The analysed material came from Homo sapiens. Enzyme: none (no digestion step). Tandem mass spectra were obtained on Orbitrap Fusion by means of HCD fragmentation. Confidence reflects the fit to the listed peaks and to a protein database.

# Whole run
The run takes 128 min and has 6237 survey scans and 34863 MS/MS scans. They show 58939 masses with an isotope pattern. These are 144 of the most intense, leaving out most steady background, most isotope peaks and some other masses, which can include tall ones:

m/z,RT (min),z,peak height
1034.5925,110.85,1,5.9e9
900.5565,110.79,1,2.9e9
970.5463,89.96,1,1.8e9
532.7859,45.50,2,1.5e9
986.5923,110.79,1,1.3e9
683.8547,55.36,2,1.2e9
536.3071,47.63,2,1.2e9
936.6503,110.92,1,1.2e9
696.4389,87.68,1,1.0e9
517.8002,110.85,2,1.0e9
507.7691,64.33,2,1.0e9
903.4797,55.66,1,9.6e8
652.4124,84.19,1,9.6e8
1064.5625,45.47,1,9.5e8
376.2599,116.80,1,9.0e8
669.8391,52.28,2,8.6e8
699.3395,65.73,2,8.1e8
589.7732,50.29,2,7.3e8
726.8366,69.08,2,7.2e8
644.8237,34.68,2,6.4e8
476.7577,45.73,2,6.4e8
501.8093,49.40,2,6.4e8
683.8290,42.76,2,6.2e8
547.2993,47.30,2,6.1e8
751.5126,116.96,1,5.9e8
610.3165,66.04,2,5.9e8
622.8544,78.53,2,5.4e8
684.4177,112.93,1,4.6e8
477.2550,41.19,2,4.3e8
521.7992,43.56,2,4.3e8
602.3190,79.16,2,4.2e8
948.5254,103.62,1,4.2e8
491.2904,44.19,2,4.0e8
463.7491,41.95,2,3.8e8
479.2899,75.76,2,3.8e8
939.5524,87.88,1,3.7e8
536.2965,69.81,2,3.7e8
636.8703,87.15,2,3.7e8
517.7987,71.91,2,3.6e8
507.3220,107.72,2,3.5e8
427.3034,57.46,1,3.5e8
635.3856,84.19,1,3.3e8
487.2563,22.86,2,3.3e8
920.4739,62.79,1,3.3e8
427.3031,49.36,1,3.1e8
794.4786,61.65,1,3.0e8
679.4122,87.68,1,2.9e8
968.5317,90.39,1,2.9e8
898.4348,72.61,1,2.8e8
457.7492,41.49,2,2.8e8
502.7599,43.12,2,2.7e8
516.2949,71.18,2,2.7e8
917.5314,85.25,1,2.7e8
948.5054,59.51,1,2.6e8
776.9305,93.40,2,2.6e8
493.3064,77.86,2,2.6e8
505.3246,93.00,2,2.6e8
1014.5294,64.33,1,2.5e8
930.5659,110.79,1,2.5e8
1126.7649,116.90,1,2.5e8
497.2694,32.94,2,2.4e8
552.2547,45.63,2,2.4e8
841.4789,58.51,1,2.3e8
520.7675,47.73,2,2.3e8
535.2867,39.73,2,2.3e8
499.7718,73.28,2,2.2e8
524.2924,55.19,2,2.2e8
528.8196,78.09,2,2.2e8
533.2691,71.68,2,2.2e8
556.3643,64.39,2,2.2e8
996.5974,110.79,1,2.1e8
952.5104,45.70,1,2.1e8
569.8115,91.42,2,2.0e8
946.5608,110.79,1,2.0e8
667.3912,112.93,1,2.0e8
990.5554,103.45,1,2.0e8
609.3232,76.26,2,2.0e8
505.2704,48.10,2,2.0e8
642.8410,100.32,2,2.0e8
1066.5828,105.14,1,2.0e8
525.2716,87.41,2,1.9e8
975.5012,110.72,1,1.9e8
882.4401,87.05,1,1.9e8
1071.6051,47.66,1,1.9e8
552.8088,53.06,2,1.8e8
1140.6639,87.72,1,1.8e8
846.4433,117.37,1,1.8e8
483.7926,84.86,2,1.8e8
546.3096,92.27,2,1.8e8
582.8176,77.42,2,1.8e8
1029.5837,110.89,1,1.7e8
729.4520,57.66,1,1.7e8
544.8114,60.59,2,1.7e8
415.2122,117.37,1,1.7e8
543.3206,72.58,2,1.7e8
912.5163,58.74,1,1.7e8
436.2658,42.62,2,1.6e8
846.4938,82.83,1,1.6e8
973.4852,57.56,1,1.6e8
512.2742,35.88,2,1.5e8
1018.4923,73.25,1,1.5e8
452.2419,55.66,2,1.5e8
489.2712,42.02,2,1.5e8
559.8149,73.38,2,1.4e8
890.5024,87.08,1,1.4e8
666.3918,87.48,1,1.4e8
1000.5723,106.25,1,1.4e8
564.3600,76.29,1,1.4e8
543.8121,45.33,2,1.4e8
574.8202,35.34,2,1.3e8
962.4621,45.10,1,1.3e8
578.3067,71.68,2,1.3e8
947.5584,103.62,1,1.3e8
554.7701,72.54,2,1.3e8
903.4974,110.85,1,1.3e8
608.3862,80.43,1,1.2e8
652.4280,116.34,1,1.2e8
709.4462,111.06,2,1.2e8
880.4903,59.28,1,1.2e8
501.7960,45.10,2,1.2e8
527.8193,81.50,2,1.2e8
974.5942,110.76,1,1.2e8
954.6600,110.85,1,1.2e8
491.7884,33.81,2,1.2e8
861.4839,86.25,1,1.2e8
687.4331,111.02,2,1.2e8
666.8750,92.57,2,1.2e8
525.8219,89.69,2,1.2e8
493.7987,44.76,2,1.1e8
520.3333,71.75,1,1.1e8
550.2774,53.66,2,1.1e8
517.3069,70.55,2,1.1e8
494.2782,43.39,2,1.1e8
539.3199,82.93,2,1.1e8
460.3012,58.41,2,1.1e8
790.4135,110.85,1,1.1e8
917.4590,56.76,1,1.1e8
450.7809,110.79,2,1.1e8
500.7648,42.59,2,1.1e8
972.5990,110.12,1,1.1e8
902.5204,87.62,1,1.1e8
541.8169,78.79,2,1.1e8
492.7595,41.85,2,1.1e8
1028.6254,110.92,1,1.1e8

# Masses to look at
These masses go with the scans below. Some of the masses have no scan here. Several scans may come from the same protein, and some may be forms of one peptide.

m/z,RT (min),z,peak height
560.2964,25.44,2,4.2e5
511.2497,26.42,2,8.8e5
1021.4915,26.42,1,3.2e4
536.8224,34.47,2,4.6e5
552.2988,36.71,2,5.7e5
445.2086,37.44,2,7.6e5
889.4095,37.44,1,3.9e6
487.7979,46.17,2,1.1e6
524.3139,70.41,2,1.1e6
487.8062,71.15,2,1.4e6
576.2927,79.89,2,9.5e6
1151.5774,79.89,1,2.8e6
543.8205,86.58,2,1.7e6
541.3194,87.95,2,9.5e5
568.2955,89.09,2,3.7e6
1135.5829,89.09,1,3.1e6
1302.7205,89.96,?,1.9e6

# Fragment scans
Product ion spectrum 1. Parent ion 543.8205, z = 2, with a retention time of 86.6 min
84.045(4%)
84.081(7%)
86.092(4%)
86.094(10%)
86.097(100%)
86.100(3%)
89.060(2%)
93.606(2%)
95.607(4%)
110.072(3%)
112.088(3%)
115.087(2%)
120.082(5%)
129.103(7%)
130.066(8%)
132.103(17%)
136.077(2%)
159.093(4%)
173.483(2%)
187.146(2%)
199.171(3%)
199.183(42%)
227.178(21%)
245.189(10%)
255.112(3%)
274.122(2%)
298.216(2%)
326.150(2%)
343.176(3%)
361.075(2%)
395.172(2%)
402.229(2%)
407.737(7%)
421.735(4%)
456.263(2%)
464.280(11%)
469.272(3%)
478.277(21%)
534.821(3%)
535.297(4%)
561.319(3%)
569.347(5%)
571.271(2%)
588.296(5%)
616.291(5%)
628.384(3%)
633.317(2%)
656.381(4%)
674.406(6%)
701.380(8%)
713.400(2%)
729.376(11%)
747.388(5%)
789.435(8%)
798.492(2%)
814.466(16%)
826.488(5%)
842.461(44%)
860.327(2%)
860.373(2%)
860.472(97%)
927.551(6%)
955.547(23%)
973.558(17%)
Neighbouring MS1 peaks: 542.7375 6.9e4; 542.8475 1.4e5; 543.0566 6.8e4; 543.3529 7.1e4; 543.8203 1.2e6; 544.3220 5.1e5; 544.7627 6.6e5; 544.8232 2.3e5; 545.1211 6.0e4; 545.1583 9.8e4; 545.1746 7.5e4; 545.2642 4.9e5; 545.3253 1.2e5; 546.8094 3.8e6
Putative peptide: LLADRSWLL
Reliability: secure, 99%
Interpreted peaks: imm L/I = 86.097, y7 = 860.472, b7 = 842.461, a2 = 199.183, b8 = 955.547, b2 = 227.178, b8^2 = 478.277, y8 = 973.558, y1 = 132.103, a7 = 814.466, y2 = 245.189, y6 = 789.435, y5 = 674.406, a8 = 927.551, b5 = 569.347, b6 = 656.381, b7^2 = 421.735, imm W = 159.093, a6 = 628.384, imm R-17 = 112.088, prec-18^2 = 534.821, internal ADR = 343.176, b8-18^2 = 469.272, internal SW = 274.122, b3 = 298.216, internal LADR = 456.263

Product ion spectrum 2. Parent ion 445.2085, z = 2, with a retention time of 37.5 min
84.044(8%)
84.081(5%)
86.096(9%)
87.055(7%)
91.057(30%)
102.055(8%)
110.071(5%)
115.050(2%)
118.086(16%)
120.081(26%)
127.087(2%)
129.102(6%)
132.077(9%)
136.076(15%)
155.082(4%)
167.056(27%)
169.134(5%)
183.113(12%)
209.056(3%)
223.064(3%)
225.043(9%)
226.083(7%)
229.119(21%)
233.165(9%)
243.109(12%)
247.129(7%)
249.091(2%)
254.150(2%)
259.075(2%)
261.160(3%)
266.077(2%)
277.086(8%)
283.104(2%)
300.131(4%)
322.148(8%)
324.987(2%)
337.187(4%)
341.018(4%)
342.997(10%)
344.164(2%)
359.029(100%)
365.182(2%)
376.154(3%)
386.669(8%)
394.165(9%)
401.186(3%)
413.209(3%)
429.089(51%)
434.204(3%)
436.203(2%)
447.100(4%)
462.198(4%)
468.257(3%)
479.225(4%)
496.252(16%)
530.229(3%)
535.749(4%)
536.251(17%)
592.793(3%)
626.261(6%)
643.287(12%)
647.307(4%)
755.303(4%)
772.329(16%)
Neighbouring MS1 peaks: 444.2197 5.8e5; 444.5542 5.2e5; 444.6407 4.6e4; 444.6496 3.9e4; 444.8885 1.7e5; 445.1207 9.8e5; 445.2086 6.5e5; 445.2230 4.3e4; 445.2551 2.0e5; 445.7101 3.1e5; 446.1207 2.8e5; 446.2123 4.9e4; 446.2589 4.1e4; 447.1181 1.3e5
Putative peptide: NQGPVM[Oxidation]EV
Reliability: secure, 99%
Interpreted peaks: y2-18 = 229.119, b7 = 772.329, y1 = 118.086, b5 = 496.252, b6 = 643.287, b2 = 243.109, y3 = 394.165, imm E = 102.055, imm E-18 = 84.044, y2 = 247.129, a1 = 87.055, b2-17 = 226.083, b6-17 = 626.261, y6 = 647.307, b5-17 = 479.225, b3 = 300.131, b7-17 = 755.303, prec-64^2 = 413.209, y3-18 = 376.154, internal GPVM[Oxidation] = 401.186, a5 = 468.257, internal PVM[Oxidation] = 344.164, internal GPV = 254.150, b3-17 = 283.104, prec-18^2 = 436.203

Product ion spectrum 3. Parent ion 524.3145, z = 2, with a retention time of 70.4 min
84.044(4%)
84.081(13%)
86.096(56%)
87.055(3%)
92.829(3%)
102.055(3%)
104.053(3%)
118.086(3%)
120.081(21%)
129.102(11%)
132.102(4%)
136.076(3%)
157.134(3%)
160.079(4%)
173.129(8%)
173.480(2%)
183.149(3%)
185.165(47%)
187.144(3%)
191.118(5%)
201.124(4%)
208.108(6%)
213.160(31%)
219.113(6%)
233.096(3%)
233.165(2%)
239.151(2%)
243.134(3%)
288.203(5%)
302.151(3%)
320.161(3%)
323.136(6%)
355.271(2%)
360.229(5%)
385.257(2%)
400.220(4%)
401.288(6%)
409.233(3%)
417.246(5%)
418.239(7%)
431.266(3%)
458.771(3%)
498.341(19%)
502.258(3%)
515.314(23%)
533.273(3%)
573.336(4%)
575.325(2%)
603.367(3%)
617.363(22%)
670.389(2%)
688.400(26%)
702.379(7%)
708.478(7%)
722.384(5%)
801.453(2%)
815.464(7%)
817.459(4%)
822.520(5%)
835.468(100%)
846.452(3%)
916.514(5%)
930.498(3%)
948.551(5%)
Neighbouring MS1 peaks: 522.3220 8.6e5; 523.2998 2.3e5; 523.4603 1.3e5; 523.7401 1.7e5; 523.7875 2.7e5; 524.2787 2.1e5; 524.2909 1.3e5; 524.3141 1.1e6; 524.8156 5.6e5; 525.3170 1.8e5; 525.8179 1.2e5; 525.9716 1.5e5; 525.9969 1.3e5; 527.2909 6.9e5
Putative peptide: VIFATVREL
Reliability: secure, 99%
Interpreted peaks: y7 = 835.468, imm L/I = 86.096, a2 = 185.165, b2 = 213.160, y6 = 688.400, prec-18^2 = 515.314, y5 = 617.363, imm F = 120.081, internal TV-28 = 173.129, y7^2 = 418.239, internal FA = 219.113, y8 = 948.551, b3 = 360.229, y3 = 417.246, internal FA-28 = 191.118, y1 = 132.102, y7-18 = 817.459, y3-17 = 400.220, internal TV = 201.124, imm E-18 = 84.044, b4 = 431.266, imm E = 102.055, y7-18^2 = 409.233, y2-18 = 243.134, b8^2 = 458.771, internal FAT = 320.161, internal FAT-18 = 302.151, y6-18 = 670.389

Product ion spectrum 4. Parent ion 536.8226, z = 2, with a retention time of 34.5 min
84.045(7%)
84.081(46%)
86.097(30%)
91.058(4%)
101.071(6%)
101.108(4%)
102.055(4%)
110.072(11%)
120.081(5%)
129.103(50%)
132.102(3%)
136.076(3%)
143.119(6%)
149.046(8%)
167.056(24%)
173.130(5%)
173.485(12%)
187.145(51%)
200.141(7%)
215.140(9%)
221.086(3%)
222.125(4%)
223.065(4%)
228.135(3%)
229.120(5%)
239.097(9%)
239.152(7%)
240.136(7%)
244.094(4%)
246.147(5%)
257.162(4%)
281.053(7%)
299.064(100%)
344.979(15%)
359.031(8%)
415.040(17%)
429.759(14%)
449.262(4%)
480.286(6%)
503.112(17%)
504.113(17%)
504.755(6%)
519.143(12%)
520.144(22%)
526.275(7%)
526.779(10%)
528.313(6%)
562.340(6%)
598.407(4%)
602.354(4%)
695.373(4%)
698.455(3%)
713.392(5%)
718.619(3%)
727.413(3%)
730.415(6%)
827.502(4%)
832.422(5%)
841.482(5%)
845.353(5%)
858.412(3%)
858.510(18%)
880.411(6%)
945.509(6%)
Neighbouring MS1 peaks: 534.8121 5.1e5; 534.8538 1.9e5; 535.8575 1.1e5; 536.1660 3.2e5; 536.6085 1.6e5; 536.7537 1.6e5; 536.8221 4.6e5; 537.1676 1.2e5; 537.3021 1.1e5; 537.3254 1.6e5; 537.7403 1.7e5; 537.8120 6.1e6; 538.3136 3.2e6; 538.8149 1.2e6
Putative peptide: TLKQKVENL
Reliability: secure, 99%
Interpreted peaks: a2 = 187.145, imm K-17 = 84.081, imm L/I = 86.097, y7 = 858.510, y7^2 = 429.759, b2 = 215.140, imm E-18 = 84.045, y6 = 730.415, imm Q = 101.071, prec-17^2 = 528.313, y2-17 = 229.120, y2 = 246.147, y7-17 = 841.482, y6-17 = 713.392, b7 = 827.502, y5 = 602.354, imm K = 101.108, imm E = 102.055, y1 = 132.102, y2-18 = 228.135, b6 = 698.455

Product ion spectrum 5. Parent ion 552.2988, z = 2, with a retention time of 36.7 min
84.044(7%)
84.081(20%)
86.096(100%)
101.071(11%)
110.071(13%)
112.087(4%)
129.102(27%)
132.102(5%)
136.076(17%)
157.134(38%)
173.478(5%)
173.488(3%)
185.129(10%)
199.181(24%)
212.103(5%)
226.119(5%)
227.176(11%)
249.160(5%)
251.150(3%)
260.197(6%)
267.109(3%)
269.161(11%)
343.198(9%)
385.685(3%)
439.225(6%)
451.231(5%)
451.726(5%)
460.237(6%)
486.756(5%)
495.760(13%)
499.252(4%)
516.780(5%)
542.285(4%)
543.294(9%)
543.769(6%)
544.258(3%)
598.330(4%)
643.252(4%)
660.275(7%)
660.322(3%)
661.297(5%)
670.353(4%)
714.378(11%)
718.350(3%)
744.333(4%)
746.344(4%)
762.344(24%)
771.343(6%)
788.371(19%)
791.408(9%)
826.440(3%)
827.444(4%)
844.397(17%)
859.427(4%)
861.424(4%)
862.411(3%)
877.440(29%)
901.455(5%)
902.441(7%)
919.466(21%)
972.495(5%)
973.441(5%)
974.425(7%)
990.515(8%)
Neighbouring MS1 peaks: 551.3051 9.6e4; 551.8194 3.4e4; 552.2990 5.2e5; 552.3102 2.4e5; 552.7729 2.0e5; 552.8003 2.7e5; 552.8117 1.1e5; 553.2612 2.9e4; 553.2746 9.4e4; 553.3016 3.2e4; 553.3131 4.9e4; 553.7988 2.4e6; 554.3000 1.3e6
Putative peptide: ALQERMDKL
Reliability: secure, 99%
Interpreted peaks: imm L/I = 86.096, a2 = 157.134, y7 = 919.466, imm K-17 = 84.081, b7 = 844.397, imm Q = 101.071, b2 = 185.129, prec-18^2 = 543.294, y6 = 791.408, imm E-18 = 84.044, y7-17 = 902.441, y7^2 = 460.237, y2 = 260.197, b8 = 972.495, y7-17^2 = 451.726, y8^2 = 516.780, b8^2 = 486.756, y1 = 132.102, y7-18^2 = 451.231, y7-18 = 901.455, imm R-17 = 112.087, b5 = 598.330

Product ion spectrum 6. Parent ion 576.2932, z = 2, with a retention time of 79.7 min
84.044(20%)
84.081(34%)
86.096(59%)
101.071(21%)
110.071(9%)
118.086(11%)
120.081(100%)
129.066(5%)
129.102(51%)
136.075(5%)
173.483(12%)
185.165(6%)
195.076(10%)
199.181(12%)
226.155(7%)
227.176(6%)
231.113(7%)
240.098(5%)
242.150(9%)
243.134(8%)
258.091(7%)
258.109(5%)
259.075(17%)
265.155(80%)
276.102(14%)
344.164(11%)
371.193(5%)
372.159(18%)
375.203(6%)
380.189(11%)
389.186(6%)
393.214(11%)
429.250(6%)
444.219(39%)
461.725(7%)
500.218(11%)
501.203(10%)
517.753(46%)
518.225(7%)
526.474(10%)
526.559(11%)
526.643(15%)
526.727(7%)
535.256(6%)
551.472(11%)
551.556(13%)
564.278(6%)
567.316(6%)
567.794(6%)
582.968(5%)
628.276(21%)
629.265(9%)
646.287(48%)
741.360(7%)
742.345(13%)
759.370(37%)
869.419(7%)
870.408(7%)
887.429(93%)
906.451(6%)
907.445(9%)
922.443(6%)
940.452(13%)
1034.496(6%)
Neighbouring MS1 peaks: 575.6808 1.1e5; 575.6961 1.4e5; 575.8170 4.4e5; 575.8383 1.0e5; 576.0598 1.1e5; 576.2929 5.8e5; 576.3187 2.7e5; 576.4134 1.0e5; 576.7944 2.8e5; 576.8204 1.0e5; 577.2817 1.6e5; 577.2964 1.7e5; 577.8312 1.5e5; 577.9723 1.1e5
Putative peptide: QM[Oxidation]IEQIQFV
Reliability: secure, 99%
Interpreted peaks: imm F = 120.081, b7 = 887.429, y2 = 265.155, imm L/I = 86.096, b5 = 646.287, b6 = 759.370, a1 = 101.071, b5-18 = 628.276, imm E-18 = 84.044, b3-17 = 372.159, b2-17 = 259.075, b2 = 276.102, b6-17 = 742.345, b4-18 = 500.218, y1 = 118.086, y3 = 393.214, b4-17 = 501.203, b5-17 = 629.265, internal QI = 242.150, internal IE = 243.134, b7-17 = 870.408, b7-18 = 869.419, b4 = 518.225, b6-18 = 741.360, b2-18 = 258.091, b3 = 389.186, y3-18 = 375.203, b8 = 1034.496, internal IEQ = 371.193, internal EQ = 258.109, internal EQ-18 = 240.098

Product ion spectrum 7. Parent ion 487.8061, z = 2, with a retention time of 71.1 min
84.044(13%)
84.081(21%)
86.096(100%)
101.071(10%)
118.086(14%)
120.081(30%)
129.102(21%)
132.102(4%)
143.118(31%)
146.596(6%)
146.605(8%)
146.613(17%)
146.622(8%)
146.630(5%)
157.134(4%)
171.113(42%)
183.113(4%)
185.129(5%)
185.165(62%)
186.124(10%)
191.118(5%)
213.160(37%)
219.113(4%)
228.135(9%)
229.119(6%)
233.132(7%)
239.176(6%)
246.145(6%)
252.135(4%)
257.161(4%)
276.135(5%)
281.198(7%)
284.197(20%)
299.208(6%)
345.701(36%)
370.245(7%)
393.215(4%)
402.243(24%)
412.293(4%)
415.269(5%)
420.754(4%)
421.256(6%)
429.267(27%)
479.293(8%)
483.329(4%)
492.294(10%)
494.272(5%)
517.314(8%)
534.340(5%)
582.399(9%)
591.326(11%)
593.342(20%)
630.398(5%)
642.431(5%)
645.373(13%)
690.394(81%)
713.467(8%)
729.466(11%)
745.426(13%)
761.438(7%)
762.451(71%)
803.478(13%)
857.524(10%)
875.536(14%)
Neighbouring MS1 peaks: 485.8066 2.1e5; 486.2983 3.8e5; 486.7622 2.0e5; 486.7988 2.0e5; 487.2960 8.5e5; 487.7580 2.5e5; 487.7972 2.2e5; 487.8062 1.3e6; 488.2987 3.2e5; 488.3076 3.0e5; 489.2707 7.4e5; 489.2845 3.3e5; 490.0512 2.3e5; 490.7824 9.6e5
Putative peptide: VLGKLAFQV
Reliability: secure, 99%
Interpreted peaks: imm L/I = 86.096, y7 = 762.451, a2 = 185.165, b2 = 213.160, imm F = 120.081, b8^2 = 429.267, imm K-17 = 84.081, y8 = 875.536, y1 = 118.086, imm Q-17 = 84.044, y7-17 = 745.426, b7 = 729.466, b8 = 857.524, internal GK = 186.124, imm Q = 101.071, b6 = 582.399, y2-18 = 228.135, prec-17^2 = 479.293, internal GKLA = 370.245, y2 = 246.145, internal LGK = 299.208, y2-17 = 229.119, internal LA = 185.129, internal AF-28 = 191.118, internal FQ = 276.135, y3 = 393.215, internal AF = 219.113, b8-17^2 = 420.754, internal LA-28 = 157.134, internal LGKL = 412.293
Probably co-isolated: AVLPTAFRV (2+), giving b2 = 171.113, b3 = 284.197, y3 = 421.256, y4 = 492.294, y5 = 593.342, y6 = 690.394, y7 = 803.478

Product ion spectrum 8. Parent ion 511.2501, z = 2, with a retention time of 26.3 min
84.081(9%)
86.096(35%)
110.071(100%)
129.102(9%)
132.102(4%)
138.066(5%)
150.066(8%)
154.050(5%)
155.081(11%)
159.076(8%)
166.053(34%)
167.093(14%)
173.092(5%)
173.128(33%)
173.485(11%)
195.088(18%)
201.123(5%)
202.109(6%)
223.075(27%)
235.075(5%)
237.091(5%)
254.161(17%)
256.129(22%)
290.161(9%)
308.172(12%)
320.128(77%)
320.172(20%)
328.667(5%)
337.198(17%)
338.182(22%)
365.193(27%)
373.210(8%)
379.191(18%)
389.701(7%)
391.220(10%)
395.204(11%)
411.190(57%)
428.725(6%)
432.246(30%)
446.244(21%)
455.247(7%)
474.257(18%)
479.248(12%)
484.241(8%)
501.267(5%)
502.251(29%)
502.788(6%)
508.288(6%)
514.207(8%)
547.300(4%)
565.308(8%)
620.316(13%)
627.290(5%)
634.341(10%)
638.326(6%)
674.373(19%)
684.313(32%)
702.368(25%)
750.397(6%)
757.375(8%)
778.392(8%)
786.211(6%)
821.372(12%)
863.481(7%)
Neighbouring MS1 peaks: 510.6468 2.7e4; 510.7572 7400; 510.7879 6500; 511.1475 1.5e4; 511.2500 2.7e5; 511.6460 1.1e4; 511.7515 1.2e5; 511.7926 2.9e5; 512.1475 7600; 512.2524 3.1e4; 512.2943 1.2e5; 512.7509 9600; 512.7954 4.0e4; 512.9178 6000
Putative peptide: SLHGLGHPGM[Oxidation]
Reliability: secure, 99%
Interpreted peaks: imm H = 110.071, y3 = 320.128, y8^2 = 411.190, imm L/I = 86.096, y1 = 166.053, a2 = 173.128, y7 = 684.313, internal HGLG = 365.193, y2 = 223.075, b7 = 702.368, y3-64 = 256.129, b3 = 338.182, b3-18 = 320.172, a7 = 674.373, internal HG = 195.088, y8-64^2 = 379.191, internal HG-28 = 167.093, y7-64 = 620.316, internal LHG = 308.172, prec-64^2 = 479.248, y8 = 821.372, b4 = 395.204, internal PG = 155.081, b6 = 565.308, y8-64 = 757.375, y2-64 = 159.076, y5 = 514.207, b9^2 = 428.725, b5 = 508.288, b2 = 201.123, y6 = 627.290, b6-18 = 547.300

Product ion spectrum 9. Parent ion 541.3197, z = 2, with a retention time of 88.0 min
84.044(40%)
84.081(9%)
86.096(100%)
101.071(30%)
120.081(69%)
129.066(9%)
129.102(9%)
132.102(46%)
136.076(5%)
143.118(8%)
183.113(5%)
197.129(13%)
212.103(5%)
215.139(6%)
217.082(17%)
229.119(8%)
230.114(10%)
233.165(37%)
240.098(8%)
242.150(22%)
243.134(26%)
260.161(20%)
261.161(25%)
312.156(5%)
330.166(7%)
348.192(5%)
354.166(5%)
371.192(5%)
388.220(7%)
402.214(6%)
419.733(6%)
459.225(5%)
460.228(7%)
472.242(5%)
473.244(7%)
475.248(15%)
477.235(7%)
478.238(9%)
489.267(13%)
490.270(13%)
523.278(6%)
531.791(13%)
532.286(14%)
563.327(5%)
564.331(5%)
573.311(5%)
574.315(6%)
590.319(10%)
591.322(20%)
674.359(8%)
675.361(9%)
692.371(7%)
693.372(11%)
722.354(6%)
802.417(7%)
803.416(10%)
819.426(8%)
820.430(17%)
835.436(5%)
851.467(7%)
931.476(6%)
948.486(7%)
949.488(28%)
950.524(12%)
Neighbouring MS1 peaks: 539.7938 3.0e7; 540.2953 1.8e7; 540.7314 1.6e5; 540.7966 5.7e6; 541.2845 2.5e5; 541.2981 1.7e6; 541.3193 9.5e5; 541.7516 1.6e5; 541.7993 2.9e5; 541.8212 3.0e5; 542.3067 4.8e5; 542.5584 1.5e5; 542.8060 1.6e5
Putative peptide: GLIEKFYVI
Reliability: outside chance, 30%
Interpreted peaks: imm L/I = 86.096, imm F = 120.081, y1 = 132.102, imm E-18 = 84.044, b8 = 950.524, imm K-17 = 84.081, a2 = 143.118, b7 = 851.467, imm Y = 136.076
Probably co-isolated: FLSELTQQL (2+), giving y2 = 260.161, b2 = 261.161, b3 = 348.192, y3 = 388.220, b4 = 477.235, y4 = 489.267, b5 = 590.319, b7 = 819.426

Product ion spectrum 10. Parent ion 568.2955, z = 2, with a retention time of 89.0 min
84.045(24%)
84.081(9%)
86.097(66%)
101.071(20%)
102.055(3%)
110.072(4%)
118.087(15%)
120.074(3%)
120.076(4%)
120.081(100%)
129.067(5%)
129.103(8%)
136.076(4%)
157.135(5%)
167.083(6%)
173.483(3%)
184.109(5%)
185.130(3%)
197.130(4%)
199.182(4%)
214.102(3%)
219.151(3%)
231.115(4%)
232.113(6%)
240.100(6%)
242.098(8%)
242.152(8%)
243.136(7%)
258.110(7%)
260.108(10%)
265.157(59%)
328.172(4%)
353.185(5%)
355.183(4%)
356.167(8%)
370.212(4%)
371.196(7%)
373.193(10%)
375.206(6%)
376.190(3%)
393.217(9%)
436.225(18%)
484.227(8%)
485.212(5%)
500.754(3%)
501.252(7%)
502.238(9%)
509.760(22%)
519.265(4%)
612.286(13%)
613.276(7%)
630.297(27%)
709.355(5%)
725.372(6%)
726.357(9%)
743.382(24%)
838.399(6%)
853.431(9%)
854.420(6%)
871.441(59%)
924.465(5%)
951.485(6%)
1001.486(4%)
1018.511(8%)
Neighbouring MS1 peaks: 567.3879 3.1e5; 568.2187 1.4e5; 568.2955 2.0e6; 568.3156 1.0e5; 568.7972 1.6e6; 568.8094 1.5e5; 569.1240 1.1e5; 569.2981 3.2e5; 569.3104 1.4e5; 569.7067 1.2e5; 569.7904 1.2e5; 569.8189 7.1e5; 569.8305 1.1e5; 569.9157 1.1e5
Against scan 6, this peptide measures about 16.00 Da lighter. The peaks in common include scan 6's y1, y2 and y3. Shifted by that mass: that scan's b2 to 260.108, b3 to 373.193, b4 to 502.238, b5 to 630.297, b6 to 743.382.
Putative peptide: QMIEQIQFV
Reliability: secure, 99%
Interpreted peaks: imm F = 120.081, imm L/I = 86.097, b7 = 871.441, y2 = 265.157, b5 = 630.297, imm E-18 = 84.045, b6 = 743.382, a1 = 101.071, y1 = 118.087, b5-18 = 612.286, b2 = 260.108, b3 = 373.193, b4 = 502.238, b7-18 = 853.431, y3 = 393.217, b6-17 = 726.357, b2-18 = 242.098, internal QI = 242.152, b4-18 = 484.227, b8 = 1018.511, b3-17 = 356.167, internal EQ = 258.110, internal IE = 243.136, internal IEQ = 371.196, b5-17 = 613.276, internal EQ-18 = 240.100, b7-17 = 854.420, b6-18 = 725.372, a2 = 232.113, y3-18 = 375.206, internal IEQ-18 = 353.185, b4-17 = 485.212, b3-18 = 355.183, internal QIQ = 370.212, b8-17 = 1001.486, imm E = 102.055, y3-17 = 376.190

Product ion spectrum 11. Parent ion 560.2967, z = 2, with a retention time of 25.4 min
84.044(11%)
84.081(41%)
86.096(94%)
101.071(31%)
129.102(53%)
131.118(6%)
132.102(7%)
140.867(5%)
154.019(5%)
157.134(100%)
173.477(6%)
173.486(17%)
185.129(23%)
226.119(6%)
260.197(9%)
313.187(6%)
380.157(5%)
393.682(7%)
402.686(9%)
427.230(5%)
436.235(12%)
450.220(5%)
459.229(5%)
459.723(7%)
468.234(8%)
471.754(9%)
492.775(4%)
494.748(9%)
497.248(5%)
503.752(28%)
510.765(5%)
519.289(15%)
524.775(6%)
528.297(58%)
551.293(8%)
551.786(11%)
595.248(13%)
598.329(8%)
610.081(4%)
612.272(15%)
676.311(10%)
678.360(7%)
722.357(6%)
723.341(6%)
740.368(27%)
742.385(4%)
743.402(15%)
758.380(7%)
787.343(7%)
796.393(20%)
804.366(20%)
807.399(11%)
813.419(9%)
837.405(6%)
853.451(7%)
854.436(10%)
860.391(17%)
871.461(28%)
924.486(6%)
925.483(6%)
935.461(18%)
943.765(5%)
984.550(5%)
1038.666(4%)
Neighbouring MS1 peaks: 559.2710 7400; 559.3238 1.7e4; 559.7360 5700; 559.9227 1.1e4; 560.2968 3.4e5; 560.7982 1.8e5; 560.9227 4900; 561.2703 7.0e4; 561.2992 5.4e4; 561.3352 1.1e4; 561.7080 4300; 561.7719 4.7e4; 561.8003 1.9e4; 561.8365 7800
Relative to scan 5, this peptide measures about 16.00 Da heavier. The peaks in common include that scan's b2, b5, y1 and y2. Shifted by that mass, divided by the ion's charge: that scan's b7 to 860.391, b8^2 to 494.748, y6 to 807.399, y7 to 935.461, y7^2 to 468.234.
Putative peptide: ALQERM[Oxidation]DKL
Reliability: secure, 99%
Interpreted peaks: a2 = 157.134, imm L/I = 86.096, prec-64^2 = 528.297, imm K-17 = 84.081, imm Q = 101.071, y7-64 = 871.461, b2 = 185.129, b7-64 = 796.393, y7 = 935.461, b7 = 860.391, y6-64 = 743.402, y7-64^2 = 436.235, imm E-18 = 84.044, y6 = 807.399, prec-17^2 = 551.786, y2 = 260.197, b8^2 = 494.748, b5 = 598.329, prec-18^2 = 551.293, y7^2 = 468.234, y7-17^2 = 459.723, y5 = 678.360, y1 = 132.102, b8-64+i = 925.483, b8-64 = 924.486, b3 = 313.187, y8^2 = 524.775, y8-64 = 984.550, y7-18^2 = 459.229, y8-64^2 = 492.775

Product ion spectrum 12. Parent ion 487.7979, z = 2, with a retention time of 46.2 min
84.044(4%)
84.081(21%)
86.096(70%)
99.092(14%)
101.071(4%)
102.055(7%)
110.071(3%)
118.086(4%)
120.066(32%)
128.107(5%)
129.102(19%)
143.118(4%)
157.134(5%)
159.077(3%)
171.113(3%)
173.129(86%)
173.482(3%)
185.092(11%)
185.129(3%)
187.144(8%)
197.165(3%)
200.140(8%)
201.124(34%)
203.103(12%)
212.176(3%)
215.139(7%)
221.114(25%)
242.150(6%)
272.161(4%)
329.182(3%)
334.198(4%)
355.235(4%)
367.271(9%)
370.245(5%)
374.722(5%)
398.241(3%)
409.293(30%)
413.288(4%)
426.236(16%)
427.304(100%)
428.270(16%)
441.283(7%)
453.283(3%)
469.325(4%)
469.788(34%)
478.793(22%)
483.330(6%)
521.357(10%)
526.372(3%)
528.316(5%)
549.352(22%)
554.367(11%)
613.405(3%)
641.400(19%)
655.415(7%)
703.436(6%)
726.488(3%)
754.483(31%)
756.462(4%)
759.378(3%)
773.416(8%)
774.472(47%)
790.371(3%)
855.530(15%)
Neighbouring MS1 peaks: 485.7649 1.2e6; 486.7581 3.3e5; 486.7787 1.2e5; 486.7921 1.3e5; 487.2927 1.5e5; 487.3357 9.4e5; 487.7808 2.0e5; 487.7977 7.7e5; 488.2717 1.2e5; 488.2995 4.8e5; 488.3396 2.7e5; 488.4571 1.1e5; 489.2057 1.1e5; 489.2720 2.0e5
Putative peptide: SIAKAGILTT
Reliability: secure, 99%
Interpreted peaks: a2 = 173.129, imm L/I = 86.096, y8 = 774.472, b2 = 201.124, y1 = 120.066, b8 = 754.483, y2 = 221.114, prec-18^2 = 478.793, imm K-17 = 84.081, b7 = 641.400, b9^2 = 428.270, b9 = 855.530, y2-18 = 203.103, internal LT-28 = 187.144, internal AK = 200.140, internal LT = 215.139, y1-18 = 102.055, internal AGI = 242.150, y7 = 703.436, internal IA-28 = 157.134, b6 = 528.316, internal KAGI = 370.245, internal GI-28 = 143.118, y8-18 = 756.462, b3 = 272.161, y3 = 334.198, internal AGIL = 355.235, b5-18 = 453.283, a7 = 613.405, a8 = 726.488, internal IA = 185.129, internal GI = 171.113

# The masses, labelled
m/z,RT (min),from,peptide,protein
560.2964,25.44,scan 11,ALQERM[Oxidation]DKL,FIRRM
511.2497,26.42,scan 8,SLHGLGHPGM[Oxidation],TFAP2B
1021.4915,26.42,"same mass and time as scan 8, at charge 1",SLHGLGHPGM[Oxidation],TFAP2B
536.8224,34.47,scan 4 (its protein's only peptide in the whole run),TLKQKVENL,ROCK2 (rests on one peptide)
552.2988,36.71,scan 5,ALQERMDKL,FIRRM
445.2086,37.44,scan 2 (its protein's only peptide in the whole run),NQGPVM[Oxidation]EV,CAMKK2 (rests on one peptide)
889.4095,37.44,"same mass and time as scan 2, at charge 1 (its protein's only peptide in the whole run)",NQGPVM[Oxidation]EV,CAMKK2 (rests on one peptide)
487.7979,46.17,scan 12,SIAKAGILTT,MCM7
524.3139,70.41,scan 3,VIFATVREL,MCM7
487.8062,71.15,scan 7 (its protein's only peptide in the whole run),VLGKLAFQV,PIEZO1 (rests on one peptide)
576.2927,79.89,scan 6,QM[Oxidation]IEQIQFV,HNF4G
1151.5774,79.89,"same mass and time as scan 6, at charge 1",QM[Oxidation]IEQIQFV,HNF4G
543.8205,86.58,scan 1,LLADRSWLL,FIRRM
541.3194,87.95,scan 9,GLIEKFYVI (only a guess),"CDC25C, if the peptide is right"
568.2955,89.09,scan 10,QMIEQIQFV,HNF4G
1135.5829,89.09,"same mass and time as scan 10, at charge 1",QMIEQIQFV,HNF4G
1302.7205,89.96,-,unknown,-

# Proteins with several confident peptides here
- Scans 1, 5 and 11: 2 peptides of FIGNL1-interacting regulator of recombination and mitosis (FIRRM, Q9NSG2). These scans cover residues 700-708 and 837-845 of its 853 residues.
- Scans 3 and 12: 2 peptides of DNA replication licensing factor MCM7 (MCM7, P33993). These scans cover residues 468-477 and 660-668 of its 719 residues.